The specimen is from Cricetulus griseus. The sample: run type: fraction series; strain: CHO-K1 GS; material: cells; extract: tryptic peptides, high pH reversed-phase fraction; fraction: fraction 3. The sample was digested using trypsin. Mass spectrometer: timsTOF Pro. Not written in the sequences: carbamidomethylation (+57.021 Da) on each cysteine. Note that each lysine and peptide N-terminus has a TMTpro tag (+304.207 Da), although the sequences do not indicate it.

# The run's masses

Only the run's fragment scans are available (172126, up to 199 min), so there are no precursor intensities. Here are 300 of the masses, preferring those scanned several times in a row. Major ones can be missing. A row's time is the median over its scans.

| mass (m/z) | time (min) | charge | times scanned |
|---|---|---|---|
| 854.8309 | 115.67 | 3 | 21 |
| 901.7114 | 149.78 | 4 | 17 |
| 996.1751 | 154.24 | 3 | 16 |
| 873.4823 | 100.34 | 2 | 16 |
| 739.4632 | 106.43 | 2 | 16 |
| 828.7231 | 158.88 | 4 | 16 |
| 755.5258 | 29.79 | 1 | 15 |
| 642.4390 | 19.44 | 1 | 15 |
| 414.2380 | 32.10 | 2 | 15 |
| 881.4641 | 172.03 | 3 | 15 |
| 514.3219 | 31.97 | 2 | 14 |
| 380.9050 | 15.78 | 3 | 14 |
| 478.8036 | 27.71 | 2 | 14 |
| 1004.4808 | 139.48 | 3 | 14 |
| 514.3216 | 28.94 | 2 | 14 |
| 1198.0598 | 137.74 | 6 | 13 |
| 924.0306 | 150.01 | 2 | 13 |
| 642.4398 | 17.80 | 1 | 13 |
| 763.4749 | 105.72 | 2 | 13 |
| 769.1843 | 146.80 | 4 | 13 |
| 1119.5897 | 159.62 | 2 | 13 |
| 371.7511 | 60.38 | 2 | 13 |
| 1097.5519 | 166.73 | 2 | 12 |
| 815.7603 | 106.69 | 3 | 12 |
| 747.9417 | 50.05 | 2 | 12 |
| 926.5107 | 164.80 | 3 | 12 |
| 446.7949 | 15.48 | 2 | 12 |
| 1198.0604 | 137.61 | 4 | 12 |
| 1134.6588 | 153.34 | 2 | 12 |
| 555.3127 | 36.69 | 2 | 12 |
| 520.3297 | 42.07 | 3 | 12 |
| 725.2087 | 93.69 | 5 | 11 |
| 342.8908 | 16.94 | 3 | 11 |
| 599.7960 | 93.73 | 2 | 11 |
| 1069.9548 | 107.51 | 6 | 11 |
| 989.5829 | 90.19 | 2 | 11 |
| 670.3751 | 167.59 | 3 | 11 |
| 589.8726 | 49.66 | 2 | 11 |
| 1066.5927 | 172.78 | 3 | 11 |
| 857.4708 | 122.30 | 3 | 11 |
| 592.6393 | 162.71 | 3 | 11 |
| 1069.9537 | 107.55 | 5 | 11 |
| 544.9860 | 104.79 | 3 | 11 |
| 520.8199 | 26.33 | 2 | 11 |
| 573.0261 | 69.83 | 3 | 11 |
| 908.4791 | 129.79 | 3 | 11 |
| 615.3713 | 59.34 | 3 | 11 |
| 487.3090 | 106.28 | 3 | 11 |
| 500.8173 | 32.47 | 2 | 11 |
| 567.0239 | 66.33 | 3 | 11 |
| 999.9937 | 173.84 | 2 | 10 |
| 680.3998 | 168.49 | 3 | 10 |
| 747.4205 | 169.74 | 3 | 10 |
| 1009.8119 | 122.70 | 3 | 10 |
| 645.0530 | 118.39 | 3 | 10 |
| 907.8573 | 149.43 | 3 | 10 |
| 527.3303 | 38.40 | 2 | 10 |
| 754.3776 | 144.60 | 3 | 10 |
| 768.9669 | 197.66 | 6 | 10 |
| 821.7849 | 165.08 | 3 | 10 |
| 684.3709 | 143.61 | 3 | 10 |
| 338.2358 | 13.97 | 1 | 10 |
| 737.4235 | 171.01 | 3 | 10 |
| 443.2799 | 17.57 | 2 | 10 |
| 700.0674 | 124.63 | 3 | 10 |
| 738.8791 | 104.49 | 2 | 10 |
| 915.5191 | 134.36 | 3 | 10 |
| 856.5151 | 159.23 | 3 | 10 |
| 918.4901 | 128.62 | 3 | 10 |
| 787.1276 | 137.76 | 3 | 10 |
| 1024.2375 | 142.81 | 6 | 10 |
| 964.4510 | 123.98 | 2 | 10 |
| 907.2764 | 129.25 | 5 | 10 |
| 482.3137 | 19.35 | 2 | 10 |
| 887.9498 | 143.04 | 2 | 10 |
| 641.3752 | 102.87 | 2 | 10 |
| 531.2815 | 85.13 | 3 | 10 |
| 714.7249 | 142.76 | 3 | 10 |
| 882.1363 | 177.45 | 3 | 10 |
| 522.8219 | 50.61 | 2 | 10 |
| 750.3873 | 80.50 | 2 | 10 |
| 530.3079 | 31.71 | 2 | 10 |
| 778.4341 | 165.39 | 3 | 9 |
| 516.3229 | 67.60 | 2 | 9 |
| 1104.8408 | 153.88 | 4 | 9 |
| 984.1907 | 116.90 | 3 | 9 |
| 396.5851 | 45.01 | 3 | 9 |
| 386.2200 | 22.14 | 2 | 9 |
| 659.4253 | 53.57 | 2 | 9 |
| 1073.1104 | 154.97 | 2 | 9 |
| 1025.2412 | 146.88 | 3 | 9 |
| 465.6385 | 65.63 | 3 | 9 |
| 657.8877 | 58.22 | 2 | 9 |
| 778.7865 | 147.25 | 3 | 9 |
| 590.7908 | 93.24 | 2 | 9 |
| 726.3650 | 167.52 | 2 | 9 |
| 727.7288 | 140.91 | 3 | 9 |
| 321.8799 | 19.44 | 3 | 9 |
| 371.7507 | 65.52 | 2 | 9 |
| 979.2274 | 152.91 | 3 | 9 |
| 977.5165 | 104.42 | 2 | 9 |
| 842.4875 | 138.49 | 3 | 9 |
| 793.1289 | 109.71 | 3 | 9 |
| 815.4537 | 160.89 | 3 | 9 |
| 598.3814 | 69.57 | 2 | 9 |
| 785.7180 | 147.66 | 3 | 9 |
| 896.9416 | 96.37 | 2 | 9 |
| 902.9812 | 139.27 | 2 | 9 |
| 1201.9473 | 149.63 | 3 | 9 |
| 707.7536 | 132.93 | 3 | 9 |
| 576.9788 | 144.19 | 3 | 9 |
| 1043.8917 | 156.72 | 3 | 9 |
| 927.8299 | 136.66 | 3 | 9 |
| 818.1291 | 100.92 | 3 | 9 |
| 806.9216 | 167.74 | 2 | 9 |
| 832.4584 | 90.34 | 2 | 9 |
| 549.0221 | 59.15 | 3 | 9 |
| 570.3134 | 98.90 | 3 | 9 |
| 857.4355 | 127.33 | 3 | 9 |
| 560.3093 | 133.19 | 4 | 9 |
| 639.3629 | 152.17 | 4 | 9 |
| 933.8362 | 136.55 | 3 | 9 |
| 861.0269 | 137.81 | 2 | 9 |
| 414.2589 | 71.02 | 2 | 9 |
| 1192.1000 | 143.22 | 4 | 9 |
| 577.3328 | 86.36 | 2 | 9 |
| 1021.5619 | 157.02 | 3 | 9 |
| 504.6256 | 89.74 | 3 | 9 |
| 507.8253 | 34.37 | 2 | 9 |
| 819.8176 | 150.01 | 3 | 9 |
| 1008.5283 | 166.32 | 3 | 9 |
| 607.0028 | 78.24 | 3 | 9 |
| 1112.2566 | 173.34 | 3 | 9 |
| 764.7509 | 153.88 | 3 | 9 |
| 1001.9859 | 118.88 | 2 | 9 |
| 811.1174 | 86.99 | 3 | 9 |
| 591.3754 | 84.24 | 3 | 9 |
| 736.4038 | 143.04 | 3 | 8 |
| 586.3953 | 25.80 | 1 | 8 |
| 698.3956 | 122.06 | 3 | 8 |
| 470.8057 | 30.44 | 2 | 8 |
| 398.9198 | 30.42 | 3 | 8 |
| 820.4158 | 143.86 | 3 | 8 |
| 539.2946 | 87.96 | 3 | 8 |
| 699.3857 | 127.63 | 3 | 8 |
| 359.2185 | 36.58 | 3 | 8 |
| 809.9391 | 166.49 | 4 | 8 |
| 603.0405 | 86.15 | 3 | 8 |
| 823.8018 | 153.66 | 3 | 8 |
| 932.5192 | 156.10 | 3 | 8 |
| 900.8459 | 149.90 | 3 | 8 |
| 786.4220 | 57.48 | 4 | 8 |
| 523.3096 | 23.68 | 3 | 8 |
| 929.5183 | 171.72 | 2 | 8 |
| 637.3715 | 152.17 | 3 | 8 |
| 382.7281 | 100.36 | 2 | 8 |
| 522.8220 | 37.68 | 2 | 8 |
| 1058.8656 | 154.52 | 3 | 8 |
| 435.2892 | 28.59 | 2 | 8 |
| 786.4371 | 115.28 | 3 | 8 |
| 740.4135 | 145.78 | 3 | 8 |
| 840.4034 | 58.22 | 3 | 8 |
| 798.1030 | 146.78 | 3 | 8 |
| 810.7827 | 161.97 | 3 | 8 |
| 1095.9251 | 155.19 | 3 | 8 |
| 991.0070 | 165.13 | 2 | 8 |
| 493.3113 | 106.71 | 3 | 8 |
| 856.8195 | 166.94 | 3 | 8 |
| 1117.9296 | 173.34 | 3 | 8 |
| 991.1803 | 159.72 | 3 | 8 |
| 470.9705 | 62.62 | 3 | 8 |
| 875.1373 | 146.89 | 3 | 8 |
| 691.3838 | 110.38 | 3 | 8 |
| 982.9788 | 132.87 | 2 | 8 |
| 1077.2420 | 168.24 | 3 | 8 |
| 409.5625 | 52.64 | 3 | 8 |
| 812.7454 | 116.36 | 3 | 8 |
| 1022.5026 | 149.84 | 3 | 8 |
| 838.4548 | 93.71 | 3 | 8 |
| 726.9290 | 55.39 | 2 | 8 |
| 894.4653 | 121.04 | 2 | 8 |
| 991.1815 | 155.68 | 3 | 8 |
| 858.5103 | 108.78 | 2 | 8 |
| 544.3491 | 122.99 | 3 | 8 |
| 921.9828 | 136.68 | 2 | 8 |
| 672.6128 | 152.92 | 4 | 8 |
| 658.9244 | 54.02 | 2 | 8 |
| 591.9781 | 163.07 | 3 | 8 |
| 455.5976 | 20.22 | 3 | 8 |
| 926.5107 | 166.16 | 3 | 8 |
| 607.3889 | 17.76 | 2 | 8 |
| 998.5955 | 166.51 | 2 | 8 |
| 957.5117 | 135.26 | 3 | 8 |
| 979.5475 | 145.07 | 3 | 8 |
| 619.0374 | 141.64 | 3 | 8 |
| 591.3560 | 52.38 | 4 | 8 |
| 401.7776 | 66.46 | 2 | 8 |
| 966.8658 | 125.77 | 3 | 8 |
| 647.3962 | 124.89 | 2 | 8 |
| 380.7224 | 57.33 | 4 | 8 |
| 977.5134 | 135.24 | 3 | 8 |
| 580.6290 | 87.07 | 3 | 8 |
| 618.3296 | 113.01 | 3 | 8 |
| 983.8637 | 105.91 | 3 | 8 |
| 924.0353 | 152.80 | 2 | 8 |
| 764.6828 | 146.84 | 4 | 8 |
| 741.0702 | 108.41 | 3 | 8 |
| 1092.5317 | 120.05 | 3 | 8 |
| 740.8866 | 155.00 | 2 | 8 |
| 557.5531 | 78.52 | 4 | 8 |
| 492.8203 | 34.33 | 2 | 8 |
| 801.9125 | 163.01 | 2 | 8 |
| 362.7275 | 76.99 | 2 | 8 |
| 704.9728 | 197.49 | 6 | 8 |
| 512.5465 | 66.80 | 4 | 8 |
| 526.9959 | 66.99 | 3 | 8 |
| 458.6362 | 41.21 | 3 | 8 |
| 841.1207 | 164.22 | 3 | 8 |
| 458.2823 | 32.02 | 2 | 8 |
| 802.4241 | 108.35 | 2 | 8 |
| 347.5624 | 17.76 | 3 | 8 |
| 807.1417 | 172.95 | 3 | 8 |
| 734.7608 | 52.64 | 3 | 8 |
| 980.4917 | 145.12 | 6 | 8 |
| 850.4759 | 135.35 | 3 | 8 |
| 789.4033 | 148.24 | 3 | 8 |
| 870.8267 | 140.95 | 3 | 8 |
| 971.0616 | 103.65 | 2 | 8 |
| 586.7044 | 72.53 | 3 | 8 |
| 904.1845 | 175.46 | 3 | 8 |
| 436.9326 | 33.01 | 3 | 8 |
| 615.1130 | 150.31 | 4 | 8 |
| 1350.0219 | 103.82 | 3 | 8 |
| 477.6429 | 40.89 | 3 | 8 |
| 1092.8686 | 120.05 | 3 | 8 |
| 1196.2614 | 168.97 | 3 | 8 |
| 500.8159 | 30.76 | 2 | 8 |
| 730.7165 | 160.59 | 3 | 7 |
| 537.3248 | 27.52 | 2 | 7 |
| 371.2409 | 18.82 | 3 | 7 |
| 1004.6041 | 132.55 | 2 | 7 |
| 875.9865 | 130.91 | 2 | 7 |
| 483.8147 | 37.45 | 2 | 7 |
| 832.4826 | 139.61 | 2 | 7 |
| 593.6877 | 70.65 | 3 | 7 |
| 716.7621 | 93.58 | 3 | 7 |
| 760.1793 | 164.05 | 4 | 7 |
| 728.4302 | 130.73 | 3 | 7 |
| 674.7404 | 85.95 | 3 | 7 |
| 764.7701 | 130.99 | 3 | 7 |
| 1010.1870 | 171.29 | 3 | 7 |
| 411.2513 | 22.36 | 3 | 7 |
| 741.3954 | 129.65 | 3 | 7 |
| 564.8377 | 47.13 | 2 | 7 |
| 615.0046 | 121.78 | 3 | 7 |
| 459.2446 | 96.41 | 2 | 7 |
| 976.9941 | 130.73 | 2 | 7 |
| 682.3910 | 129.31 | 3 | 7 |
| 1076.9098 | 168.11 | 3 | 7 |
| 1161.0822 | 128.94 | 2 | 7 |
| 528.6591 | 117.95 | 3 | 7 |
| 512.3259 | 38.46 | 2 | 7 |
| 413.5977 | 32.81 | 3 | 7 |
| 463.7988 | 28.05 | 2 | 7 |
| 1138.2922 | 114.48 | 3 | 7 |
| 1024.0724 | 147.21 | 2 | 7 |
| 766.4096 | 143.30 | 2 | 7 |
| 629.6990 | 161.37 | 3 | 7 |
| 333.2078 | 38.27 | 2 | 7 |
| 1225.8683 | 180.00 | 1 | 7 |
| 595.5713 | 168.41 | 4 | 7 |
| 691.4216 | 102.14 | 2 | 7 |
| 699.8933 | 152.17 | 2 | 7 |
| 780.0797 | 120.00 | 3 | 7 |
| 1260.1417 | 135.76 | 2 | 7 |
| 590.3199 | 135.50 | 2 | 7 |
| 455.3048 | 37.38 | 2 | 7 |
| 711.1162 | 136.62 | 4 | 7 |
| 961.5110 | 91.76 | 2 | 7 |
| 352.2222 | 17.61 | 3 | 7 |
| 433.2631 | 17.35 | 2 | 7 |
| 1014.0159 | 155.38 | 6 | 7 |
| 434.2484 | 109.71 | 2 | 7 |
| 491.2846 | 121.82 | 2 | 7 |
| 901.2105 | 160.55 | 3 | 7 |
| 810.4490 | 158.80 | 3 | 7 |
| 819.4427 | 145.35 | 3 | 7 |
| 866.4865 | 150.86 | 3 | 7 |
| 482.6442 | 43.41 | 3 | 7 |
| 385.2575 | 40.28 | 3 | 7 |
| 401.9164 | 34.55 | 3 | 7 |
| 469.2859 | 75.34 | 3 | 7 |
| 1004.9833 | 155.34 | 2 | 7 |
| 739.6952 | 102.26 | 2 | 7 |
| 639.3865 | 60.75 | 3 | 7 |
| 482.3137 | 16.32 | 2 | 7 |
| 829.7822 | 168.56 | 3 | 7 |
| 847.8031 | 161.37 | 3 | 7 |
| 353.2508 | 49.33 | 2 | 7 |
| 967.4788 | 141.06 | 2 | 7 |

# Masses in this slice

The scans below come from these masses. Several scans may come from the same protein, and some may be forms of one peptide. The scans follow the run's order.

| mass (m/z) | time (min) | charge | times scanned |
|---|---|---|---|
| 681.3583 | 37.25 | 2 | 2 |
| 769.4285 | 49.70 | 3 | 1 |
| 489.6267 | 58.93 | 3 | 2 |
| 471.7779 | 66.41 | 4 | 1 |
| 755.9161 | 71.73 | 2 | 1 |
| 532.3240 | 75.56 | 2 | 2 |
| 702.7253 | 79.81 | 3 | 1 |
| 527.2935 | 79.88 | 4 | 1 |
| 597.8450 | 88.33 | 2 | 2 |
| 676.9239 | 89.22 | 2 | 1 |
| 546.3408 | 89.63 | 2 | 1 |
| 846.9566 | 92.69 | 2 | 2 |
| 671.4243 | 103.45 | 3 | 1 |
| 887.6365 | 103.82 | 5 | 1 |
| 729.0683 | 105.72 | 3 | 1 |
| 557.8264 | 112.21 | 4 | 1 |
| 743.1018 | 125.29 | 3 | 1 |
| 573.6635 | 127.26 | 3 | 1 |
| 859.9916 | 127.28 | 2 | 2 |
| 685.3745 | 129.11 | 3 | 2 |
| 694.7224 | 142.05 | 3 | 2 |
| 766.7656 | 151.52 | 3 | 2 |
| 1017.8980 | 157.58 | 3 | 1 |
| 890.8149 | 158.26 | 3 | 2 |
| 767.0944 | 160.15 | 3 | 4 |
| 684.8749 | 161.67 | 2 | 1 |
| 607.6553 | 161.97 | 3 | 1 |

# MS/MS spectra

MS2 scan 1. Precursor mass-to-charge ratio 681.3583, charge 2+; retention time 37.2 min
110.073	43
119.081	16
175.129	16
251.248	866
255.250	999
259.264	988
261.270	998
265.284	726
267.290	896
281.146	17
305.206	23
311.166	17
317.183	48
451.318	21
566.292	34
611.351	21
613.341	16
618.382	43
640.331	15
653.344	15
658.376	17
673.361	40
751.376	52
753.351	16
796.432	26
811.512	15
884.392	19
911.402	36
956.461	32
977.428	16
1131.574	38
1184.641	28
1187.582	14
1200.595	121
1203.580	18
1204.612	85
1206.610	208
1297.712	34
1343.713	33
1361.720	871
Leading candidate: unknown

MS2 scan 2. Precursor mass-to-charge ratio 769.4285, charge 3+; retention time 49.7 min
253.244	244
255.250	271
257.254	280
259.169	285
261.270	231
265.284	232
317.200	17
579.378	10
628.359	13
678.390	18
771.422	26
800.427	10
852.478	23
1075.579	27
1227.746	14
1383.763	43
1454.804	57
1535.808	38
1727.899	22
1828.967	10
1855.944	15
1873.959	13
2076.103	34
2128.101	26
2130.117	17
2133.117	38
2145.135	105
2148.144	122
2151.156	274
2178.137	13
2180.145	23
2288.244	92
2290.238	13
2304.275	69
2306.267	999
Leading candidate: AVRPTQNPSQASGEQK 90%
Identified fragments: parent = 2306.267; b11 = 1454.804; b10 = 1383.763; b12++ = 771.422; y5 = 852.478; b14 = 1727.899; b15 = 1855.944; b9++ = 628.359; y2 = 579.378

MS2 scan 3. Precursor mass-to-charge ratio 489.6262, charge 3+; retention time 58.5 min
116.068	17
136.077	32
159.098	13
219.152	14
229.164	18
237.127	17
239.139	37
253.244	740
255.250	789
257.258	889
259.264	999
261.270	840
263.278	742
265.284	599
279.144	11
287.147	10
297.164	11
Leading candidate: DEGLLPSK 45%; or another sequence or form 55%
Identified fragments: nothing assigned

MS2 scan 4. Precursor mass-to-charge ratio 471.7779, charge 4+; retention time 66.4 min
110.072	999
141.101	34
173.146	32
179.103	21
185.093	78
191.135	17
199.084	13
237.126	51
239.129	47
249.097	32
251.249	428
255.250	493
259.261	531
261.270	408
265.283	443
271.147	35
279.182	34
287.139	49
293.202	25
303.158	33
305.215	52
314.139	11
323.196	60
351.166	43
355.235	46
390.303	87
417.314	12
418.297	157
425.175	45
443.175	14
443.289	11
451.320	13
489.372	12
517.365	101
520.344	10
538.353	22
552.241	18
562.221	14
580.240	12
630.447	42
Leading candidate: IVLHPDTEHSK 95%
Identified fragments: immonium H = 110.072; b1 = 418.297; b2 = 517.365; a1 = 390.303; cleaved tag = 305.215; b3 = 630.447; y2 = 538.353; internal PDTE = 443.175; y1 = 451.320; a2 = 489.372; y2-H2O = 520.344

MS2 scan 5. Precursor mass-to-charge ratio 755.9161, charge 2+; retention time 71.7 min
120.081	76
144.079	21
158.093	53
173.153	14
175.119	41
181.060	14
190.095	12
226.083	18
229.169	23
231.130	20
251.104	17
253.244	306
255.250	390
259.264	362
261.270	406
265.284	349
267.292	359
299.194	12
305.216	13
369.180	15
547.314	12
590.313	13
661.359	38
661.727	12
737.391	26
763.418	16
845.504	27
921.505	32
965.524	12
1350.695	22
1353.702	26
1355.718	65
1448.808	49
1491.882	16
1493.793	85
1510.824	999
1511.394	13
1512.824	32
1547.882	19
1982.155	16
Leading candidate: NQNIFVSQTR 90%
Identified fragments: parent = 1510.824; immonium F = 120.081; y1-NH3 = 158.093; y1 = 175.119; b3 = 661.359; b5 = 921.505; y6 = 737.391; cleaved tag = 305.216; b2 = 547.314

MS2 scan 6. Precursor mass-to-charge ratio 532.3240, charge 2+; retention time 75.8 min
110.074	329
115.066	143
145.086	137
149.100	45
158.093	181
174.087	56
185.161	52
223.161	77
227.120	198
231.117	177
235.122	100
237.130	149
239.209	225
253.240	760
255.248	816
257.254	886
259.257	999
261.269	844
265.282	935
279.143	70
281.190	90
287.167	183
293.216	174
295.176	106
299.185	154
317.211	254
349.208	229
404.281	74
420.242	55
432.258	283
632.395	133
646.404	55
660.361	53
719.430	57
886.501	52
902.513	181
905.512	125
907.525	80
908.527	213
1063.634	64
Leading candidate: VLDSVAR 85%; or another sequence or form 15%
Identified fragments: y4 = 432.258; y1-NH3 = 158.093; b3 = 632.395; b1 = 404.281; b4 = 719.430; y6 = 660.361

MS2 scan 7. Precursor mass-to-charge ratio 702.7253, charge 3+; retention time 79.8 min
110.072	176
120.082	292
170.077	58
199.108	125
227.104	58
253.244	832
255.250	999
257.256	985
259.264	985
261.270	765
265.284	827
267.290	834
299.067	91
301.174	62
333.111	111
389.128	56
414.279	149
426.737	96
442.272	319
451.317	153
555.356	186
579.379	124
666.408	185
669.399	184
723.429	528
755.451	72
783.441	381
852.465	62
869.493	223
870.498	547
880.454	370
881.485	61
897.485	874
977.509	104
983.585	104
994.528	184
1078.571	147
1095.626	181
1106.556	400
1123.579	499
Leading candidate: HINNNPEIFGSQK 99%
Identified fragments: b5 = 897.485; y5 = 870.498; y4 = 723.429; b7 = 1123.579; b7-NH3 = 1106.556; b4 = 783.441; b5-NH3 = 880.454; b1 = 442.272; immonium F = 120.082; a5 = 869.493; b2 = 555.356; y3 = 666.408; b3 = 669.399; b6 = 994.528; immonium H = 110.072; y1 = 451.317; a1 = 414.279; internal PE-CO = 199.108; y2 = 579.379; b6-NH3 = 977.509; y6 = 983.585; a4 = 755.451; internal PE = 227.104

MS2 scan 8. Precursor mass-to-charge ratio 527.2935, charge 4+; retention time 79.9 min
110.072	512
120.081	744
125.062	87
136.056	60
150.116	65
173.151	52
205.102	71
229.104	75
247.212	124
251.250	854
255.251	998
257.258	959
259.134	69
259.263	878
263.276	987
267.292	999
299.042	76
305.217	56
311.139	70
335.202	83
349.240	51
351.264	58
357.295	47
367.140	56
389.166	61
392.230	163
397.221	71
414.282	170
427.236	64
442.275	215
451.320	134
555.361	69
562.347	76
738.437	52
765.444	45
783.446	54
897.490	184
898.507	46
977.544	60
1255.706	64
Same neutral mass as scan 7, at another charge and at about the same time. Shared peaks include that scan's b1, b2, b4, b5 and y1.
Leading candidate: HINNNPEIFGSQK 99%
Identified fragments: immonium F = 120.081; immonium H = 110.072; b1 = 442.275; b5 = 897.490; a1 = 414.282; b4++ = 392.230; y1 = 451.320; b3++ = 335.202; y2-NH3 = 562.347; b2 = 555.361; y5-NH3++ = 427.236; cleaved tag = 305.217; b4 = 783.446; b4-H2O = 765.444

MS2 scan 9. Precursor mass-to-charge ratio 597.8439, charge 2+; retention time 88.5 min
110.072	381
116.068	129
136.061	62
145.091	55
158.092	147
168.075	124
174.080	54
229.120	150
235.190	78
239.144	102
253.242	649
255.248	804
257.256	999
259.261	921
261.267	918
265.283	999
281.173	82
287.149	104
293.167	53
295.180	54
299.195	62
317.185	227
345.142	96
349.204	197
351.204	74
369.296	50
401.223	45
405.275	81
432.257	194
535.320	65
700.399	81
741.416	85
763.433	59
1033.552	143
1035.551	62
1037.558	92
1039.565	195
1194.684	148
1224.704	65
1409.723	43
Leading candidate: MVLDSVAR 45%; or another sequence or form 55%
Identified fragments: y4 = 432.257; parent = 1194.684; y1-NH3 = 158.092; y7-H2O = 741.416; b2 = 535.320; b4 = 763.433

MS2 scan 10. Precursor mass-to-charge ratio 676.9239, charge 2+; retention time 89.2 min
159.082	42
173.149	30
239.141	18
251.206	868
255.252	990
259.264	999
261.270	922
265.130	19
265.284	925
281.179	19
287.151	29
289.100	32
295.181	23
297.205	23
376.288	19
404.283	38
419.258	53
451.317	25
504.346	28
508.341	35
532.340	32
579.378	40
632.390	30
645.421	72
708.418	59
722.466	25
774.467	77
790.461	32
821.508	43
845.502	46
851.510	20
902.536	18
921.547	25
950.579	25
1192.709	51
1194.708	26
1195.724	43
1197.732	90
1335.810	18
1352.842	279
Leading candidate: NLLEAGK 90%
Identified fragments: parent = 1352.842; b4 = 774.467; b3 = 645.421; y4 = 708.418; b1 = 419.258; b5 = 845.502; y5 = 821.508; y3 = 579.378; y2 = 508.341; b2 = 532.340; a2 = 504.346; y1 = 451.317; b6 = 902.536

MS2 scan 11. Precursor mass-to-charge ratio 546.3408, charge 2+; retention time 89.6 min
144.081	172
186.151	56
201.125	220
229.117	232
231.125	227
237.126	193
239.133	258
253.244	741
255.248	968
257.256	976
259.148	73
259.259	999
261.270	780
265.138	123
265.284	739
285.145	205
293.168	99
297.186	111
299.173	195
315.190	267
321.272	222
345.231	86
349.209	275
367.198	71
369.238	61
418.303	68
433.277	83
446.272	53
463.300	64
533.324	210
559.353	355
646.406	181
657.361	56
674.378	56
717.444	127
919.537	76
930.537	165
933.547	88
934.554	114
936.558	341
Leading candidate: IDLAVTR 90%
Identified fragments: y5 = 559.353; b2 = 533.324; b3 = 646.406; b4 = 717.444; b1 = 418.303; y6 = 674.378; y6-NH3 = 657.361; y4 = 446.272

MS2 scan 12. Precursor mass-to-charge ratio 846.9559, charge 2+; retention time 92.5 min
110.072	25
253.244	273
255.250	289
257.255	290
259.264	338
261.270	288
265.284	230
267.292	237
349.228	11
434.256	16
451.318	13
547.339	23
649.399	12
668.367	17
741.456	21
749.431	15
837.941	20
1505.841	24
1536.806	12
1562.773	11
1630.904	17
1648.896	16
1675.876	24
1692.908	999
Leading candidate: EITTFEGCK 90%
Identified fragments: parent = 1692.908; b2 = 547.339; parent-H2O++ = 837.941; y3 = 668.367; b1 = 434.256; b4 = 749.431; y1 = 451.318

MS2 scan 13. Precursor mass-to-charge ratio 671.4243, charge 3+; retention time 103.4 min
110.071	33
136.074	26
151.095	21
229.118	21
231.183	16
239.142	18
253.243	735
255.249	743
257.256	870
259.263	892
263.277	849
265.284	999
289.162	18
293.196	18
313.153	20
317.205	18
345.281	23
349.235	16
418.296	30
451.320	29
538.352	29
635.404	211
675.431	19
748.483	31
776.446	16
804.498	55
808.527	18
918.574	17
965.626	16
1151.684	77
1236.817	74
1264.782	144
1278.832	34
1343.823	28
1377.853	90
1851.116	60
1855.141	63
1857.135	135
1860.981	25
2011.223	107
Leading candidate: LKDEGLLPSK 90%
Identified fragments: y3 = 635.404; b6 = 1264.782; b7 = 1377.853; b5 = 1151.684; y4 = 748.483; b1 = 418.296; y2 = 538.352; y1 = 451.320; b3 = 965.626

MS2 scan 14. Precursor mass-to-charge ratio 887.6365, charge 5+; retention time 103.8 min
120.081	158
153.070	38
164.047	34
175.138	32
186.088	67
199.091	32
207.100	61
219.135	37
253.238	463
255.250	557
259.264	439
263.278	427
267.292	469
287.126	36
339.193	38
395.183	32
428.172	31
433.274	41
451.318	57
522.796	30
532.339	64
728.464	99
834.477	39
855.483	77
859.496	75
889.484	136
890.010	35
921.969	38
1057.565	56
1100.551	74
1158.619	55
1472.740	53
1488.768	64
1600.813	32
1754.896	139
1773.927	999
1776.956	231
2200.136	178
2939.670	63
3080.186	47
Leading candidate: QVPVMQGAGMQGASMQGGSQPGGFSPGQSQVTPQDHEK 90%
Identified fragments: y18 = 2200.136; immonium F = 120.081; y13 = 1754.896; b4 = 728.464; b5 = 859.496; y18++ = 1100.551; internal GAG = 186.088; b2 = 532.339; b12 = 1488.768; y1 = 451.318; y6 = 1057.565; y7 = 1158.619; y10 = 1472.740; b1 = 433.274; y11 = 1600.813

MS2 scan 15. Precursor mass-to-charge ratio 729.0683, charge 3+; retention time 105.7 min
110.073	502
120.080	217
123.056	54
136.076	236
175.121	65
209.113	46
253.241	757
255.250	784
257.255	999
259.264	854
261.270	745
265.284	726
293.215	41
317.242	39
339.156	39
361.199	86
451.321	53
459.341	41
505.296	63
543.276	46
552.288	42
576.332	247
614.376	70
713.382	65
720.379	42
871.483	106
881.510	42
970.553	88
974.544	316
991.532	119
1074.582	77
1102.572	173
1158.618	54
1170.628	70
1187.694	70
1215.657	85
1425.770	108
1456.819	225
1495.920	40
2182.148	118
Leading candidate: AEAHFNQLVEQYK 99%
Identified fragments: immonium H = 110.073; b3 = 576.332; immonium Y = 136.076; immonium F = 120.080; b7 = 1102.572; b10-H2O = 1425.770; y4 = 871.483; y5 = 970.553; b8 = 1215.657; y2 = 614.376; b4 = 713.382; b2 = 505.296; y1 = 451.321; b7-NH3++ = 543.276

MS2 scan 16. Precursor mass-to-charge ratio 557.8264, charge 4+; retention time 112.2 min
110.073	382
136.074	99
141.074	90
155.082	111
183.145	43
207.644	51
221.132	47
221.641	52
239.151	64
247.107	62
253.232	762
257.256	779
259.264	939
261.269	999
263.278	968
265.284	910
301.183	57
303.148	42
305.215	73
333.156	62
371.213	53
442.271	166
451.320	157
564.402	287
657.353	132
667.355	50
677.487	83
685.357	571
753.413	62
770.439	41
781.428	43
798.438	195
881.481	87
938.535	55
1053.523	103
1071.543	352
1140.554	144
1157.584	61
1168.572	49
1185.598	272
Leading candidate: HNELTGDNVGPLILK 99%
Identified fragments: b3 = 685.357; immonium H = 110.073; b7 = 1071.543; y2 = 564.402; b8 = 1185.598; b4 = 798.438; b1 = 442.271; y1 = 451.320; a3 = 657.353; b7-H2O = 1053.523; b5-H2O = 881.481; y3 = 677.487; cleaved tag = 305.215; a8 = 1157.584; b1++ = 221.641; b3-H2O = 667.355; b8-NH3 = 1168.572; b4-NH3 = 781.428

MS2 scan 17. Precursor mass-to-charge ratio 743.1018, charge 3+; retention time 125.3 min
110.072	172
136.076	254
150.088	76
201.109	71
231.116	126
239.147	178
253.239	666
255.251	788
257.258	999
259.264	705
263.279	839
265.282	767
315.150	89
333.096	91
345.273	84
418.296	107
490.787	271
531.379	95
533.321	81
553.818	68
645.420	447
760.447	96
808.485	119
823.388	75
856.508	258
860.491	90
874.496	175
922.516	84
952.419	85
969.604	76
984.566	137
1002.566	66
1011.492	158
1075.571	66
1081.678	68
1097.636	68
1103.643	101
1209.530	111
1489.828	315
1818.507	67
Leading candidate: DLVQNHLPALLEEK 65%; or IRAVEEQIEYLQK 5%; or another sequence or form 30%
Identified fragments, assuming the first: b5 = 874.496; immonium H = 110.072; y7 = 1103.643; b4 = 760.447; b2 = 533.321; b7-H2O++ = 553.818

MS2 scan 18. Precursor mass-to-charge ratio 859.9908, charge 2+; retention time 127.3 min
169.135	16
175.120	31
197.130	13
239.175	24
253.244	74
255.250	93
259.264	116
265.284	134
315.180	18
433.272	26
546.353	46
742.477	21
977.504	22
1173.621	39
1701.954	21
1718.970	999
Leading candidate: QLPVPESITGFAR 90%
Identified fragments: parent = 1718.970; b2 = 546.353; y11 = 1173.621; y1 = 175.120; b1 = 433.272; y9 = 977.504; b4 = 742.477

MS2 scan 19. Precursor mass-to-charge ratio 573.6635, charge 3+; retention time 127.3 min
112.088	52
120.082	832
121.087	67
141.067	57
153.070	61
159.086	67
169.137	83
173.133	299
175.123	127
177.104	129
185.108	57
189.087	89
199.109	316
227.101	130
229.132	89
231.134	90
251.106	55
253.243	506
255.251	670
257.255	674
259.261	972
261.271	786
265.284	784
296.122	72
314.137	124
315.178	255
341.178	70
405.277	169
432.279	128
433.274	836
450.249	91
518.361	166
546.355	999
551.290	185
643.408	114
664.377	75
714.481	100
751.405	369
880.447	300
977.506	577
Same neutral mass as scan 18, in a different charge state and at about the same time. Recurring here: that scan's b1, b2 and y9.
Leading candidate: QLPVPESITGFAR 99%
Identified fragments: b2 = 546.355; b1 = 433.274; immonium F = 120.082; y9 = 977.506; y7 = 751.405; internal PE-CO = 199.109; y8 = 880.447; y5 = 551.290; a1 = 405.277; a2 = 518.361; internal PE = 227.101; b3 = 643.408; y4 = 450.249; y2-NH3 = 229.132; y6 = 664.377; immonium F M+1 = 121.087; immonium R-NH3 = 112.088

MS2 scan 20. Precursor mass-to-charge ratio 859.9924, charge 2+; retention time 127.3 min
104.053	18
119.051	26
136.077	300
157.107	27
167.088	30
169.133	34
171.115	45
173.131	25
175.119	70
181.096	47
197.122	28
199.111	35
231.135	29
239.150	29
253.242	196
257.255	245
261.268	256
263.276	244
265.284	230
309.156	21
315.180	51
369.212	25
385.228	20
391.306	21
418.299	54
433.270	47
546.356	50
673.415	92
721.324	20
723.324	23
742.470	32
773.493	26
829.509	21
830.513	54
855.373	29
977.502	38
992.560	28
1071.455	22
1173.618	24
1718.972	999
Same neutral mass as scan 19, at another charge and at about the same time. Shared peaks include scan 19's b1, b2 and y9.
Leading candidate: QLPVPESITGFAR 90%
Identified fragments: parent = 1718.972; y1 = 175.119; b2 = 546.356; b1 = 433.270; y9 = 977.502; b4 = 742.470; y1-H2O = 157.107; y11 = 1173.618

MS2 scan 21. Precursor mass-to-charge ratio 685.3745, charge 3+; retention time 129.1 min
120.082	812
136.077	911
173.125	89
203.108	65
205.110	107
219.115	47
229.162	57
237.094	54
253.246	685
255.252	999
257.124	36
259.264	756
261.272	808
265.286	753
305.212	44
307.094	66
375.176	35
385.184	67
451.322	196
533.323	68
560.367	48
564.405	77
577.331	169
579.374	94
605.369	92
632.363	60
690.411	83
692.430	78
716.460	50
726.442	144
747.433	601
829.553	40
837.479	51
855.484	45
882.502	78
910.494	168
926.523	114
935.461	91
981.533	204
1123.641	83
Leading candidate: GQSLGYAFAEFQK 99%
Identified fragments: immonium Y = 136.077; immonium F = 120.082; b5 = 747.433; b7 = 981.533; y1 = 451.322; b3 = 577.331; b6 = 910.494; y3 = 726.442; y5 = 926.523; y2 = 579.374; b4 = 690.411; a6 = 882.502; y4-H2O = 837.479; y4 = 855.484; cleaved tag = 305.212

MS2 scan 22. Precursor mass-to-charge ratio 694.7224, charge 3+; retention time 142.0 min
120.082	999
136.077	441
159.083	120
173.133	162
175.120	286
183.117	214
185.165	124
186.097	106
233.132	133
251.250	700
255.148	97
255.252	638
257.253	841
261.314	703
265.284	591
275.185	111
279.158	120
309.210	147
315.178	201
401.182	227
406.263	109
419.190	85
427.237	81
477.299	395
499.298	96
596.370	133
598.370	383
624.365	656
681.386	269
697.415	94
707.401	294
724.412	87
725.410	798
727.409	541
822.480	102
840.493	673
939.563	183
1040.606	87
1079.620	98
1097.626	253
Leading candidate: TAFTPYGTVLEVNIPR 99%
Identified fragments: immonium F = 120.082; b4 = 725.410; y7 = 840.493; b3 = 624.365; y6 = 727.409; immonium Y = 136.077; b2 = 477.299; y5 = 598.370; b4-H2O = 707.401; y1 = 175.120; y10 = 1097.626; y8 = 939.563; a3 = 596.370; b1 = 406.263; b5 = 822.480; y10-H2O = 1079.620; y2-NH3 = 255.148; y4 = 499.298; a4 = 697.415; y9 = 1040.606; internal TPYG = 419.190

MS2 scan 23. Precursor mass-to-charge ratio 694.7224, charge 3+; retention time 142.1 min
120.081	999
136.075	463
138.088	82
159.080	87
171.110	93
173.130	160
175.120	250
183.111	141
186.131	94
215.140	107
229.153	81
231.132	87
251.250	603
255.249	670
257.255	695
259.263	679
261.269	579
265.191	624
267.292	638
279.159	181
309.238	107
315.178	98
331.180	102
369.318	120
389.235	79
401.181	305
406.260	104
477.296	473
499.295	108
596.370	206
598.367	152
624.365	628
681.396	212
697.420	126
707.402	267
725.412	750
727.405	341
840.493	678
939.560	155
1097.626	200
The same precursor as scan 22 and at about the same time. The peaks in common include that scan's b4, y1, y4, y5, y6, y7, y8 and y10.
Leading candidate: TAFTPYGTVLEVNIPR 99%
Identified fragments: immonium F = 120.081; b4 = 725.412; y7 = 840.493; b3 = 624.365; b2 = 477.296; immonium Y = 136.075; y6 = 727.405; b4-H2O = 707.402; y1 = 175.120; a3 = 596.370; y10 = 1097.626; y8 = 939.560; y5 = 598.367; a4 = 697.420; y4 = 499.295; b1 = 406.260

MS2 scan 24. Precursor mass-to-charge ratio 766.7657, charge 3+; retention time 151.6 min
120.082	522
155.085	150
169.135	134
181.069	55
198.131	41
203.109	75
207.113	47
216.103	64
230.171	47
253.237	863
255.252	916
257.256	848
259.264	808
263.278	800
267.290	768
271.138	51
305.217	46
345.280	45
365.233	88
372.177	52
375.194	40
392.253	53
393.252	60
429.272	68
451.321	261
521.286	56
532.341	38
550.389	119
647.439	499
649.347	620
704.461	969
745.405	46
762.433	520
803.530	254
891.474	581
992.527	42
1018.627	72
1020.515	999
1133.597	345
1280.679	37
Leading candidate: SEQLEELFSQVGPVK 99%
Identified fragments: b6 = 1020.515; y4 = 704.461; b3 = 649.347; b5 = 891.474; immonium F = 120.082; b4 = 762.433; y3 = 647.439; b7 = 1133.597; y1 = 451.321; y5 = 803.530; y2 = 550.389; y7 = 1018.627; b2 = 521.286; b1 = 392.253; internal LEE = 372.177; cleaved tag = 305.217; b4-NH3 = 745.405; a6 = 992.527; b8 = 1280.679

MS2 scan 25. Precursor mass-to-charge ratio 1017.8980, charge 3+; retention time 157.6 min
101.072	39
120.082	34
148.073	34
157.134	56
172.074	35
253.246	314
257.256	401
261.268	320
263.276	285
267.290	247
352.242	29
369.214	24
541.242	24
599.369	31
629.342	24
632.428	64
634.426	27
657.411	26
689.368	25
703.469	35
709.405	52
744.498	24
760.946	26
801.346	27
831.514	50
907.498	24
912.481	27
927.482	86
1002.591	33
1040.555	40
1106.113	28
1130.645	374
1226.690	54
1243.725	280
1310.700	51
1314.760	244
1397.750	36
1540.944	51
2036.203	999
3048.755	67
Leading candidate: TLLAQGNQIALLDSPTALSMEEK 99%
Identified fragments: b8 = 1130.645; b9 = 1243.725; b10 = 1314.760; y5 = 927.482; b3 = 632.428; b9-NH3 = 1226.690; y3 = 709.405; b12 = 1540.944; b5 = 831.514; y6 = 1040.555; immonium Q = 101.072; b4 = 703.469; b7 = 1002.591

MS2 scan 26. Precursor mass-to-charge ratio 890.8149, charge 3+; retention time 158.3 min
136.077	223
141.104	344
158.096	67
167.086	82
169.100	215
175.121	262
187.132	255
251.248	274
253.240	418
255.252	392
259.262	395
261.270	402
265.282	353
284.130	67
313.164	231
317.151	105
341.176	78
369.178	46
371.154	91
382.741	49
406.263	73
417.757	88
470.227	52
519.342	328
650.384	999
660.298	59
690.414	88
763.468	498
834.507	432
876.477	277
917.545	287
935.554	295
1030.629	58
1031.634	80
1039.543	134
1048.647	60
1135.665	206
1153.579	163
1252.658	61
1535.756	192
Leading candidate: TIMIATISPADVNYGETLSTLR 99%
Identified fragments: b3 = 650.384; b4 = 763.468; b5 = 834.507; b2 = 519.342; b6 = 935.554; b6-H2O = 917.545; y8 = 876.477; y1 = 175.121; immonium Y = 136.077; b8 = 1135.665; y14 = 1535.756; y10 = 1153.579; y9 = 1039.543; internal SPAD = 371.154; y6 = 690.414; b1 = 406.263; y11 = 1252.658; b7 = 1048.647; internal PADVNY = 660.298; b7-H2O = 1030.629

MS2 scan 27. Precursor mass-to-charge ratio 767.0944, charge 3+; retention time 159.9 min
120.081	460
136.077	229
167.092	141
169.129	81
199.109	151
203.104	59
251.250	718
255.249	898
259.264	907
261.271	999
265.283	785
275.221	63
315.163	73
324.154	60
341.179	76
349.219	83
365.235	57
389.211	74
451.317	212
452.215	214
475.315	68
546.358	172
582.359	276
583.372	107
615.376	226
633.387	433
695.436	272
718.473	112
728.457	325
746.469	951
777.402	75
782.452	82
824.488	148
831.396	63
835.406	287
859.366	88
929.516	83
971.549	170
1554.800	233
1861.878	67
Leading candidate: AVASLPPEQMFELMK 99%
Identified fragments: b5 = 746.469; immonium F = 120.081; b4 = 633.387; b5-H2O = 728.457; y2 = 582.359; y3 = 695.436; b4-H2O = 615.376; internal PPEQ = 452.215; y1 = 451.317; b3 = 546.358; y5 = 971.549; y4 = 824.488; a5 = 718.473; y10++ = 777.402; b2 = 475.315; internal PPE = 324.154

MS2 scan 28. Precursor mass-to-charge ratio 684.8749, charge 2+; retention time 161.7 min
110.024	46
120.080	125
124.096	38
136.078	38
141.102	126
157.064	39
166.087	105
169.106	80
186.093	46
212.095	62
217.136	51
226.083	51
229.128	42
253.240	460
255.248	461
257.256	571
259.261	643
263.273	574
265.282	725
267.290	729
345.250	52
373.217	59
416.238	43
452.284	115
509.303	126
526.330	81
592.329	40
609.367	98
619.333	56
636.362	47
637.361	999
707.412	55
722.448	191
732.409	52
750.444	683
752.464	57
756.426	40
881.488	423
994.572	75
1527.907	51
Leading candidate: FGQIMIENL 99%
Identified fragments: b3 = 637.361; b4 = 750.444; b5 = 881.488; a4 = 722.448; b2 = 509.303; immonium F = 120.080; b1 = 452.284; a3 = 609.367; b6 = 994.572; y6 = 732.409

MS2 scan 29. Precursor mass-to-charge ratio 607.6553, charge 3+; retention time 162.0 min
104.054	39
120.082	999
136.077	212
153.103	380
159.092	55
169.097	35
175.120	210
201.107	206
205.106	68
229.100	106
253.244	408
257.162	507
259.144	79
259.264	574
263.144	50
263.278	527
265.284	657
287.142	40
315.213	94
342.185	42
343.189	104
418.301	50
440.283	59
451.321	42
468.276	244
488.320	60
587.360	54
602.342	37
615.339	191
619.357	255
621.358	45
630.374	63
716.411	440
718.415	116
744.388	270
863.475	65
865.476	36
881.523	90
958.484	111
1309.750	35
Leading candidate: YFEVDFPMIVTR 99%
Identified fragments: immonium F = 120.082; y6 = 716.411; b3 = 744.388; y5 = 619.357; b1 = 468.276; immonium Y = 136.077; y1 = 175.120; internal PM-CO = 201.107; b2 = 615.339; b5 = 958.484; internal PM = 229.100; y2-NH3 = 259.144; y7 = 863.475; y4 = 488.320; a1 = 440.283; internal PMI = 342.185; immonium M = 104.054

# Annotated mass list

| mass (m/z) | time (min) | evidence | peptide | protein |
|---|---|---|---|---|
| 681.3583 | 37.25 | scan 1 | not assigned | - |
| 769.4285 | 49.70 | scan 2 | AVRPTQNPSQASGEQK | Rbm28 |
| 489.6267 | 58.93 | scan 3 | DEGLLPSK (only a guess) | Lcmt1, if the peptide is right |
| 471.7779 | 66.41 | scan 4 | IVLHPDTEHSK | Rbm28 |
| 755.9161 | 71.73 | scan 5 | NQNIFVSQTR | Rbm28 |
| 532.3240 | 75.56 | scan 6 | VLDSVAR | Cisd2 |
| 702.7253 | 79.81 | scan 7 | HINNNPEIFGSQK | Rbm28 |
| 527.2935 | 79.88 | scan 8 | HINNNPEIFGSQK | Rbm28 |
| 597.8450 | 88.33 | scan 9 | MVLDSVAR (only a guess) | Cisd2, if the peptide is right |
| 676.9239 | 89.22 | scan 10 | NLLEAGK | Rbm28 |
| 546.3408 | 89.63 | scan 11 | IDLAVTR | Rbm28 |
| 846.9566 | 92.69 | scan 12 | EITTFEGCK | Rbm28 |
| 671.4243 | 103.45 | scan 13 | LKDEGLLPSK | Lcmt1 |
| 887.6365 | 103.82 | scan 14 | QVPVMQGAGMQGASMQGGSQPGGFSPGQSQVTPQDHEK | Cleavage stimulation factor subunit 2 (A0A061HV68) |
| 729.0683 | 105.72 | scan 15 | AEAHFNQLVEQYK | Rbm28 |
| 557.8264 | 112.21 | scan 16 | HNELTGDNVGPLILK | Cisd2 |
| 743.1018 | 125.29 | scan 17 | DLVQNHLPALLEEK (uncertain) | Kif16b, if the peptide is right |
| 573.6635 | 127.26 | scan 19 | QLPVPESITGFAR | Cisd2 |
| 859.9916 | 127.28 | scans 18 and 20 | QLPVPESITGFAR | Cisd2 |
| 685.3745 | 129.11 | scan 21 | GQSLGYAFAEFQK | Rbm28 |
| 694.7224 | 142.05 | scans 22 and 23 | TAFTPYGTVLEVNIPR | Rbm28 |
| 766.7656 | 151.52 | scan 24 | SEQLEELFSQVGPVK | Rbm28 |
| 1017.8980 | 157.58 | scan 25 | TLLAQGNQIALLDSPTALSMEEK | Kif16b |
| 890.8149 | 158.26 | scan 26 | TIMIATISPADVNYGETLSTLR | Kif16b |
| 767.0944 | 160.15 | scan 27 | AVASLPPEQMFELMK | Cleavage stimulation factor subunit 2 (A0A061HV68) |
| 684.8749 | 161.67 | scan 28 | FGQIMIENL | Lcmt1 |
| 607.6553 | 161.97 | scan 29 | YFEVDFPMIVTR | Lcmt1 |

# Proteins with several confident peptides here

- Scans 2, 4, 5, 7, 8, 10, 11, 12, 15, 21, 22, 23 and 24: 11 peptides of RNA-binding protein 28 (Rbm28, A0A3L7IIC6). These scans cover residues 17-31, 64-72, 132-147, 163-169, 387-397, 435-441, 500-509, 558-570, 580-592, 644-659 and 746-758 of its 779 residues.
- Scans 6, 16, 18, 19 and 20: 3 peptides of CDGSH iron-sulfur domain-containing protein 2 (Cisd2, A0A3L7IDG1). These scans cover residues 2-8, 20-32 and 117-131 of its 135 residues. Scan 9 may belong here too.
- Scans 13, 28 and 29: 3 peptides of Leucine carboxyl methyltransferase 1 (Lcmt1, G3II57). These scans cover residues 102-123 and 231-239 of its 328 residues. Scan 3 may belong here too.
- Scans 14 and 27: 2 peptides of Cleavage stimulation factor subunit 2 (H671_xg19947, A0A061HV68). These scans cover residues 131-145 and 501-538 of its 580 residues.
- Scans 25 and 26: 2 peptides of Kinesin family member 16B (Kif16b, A0A8C2QNM2). These scans cover residues 330-351 and 386-408 of its 1384 residues. Scan 17 may belong here too.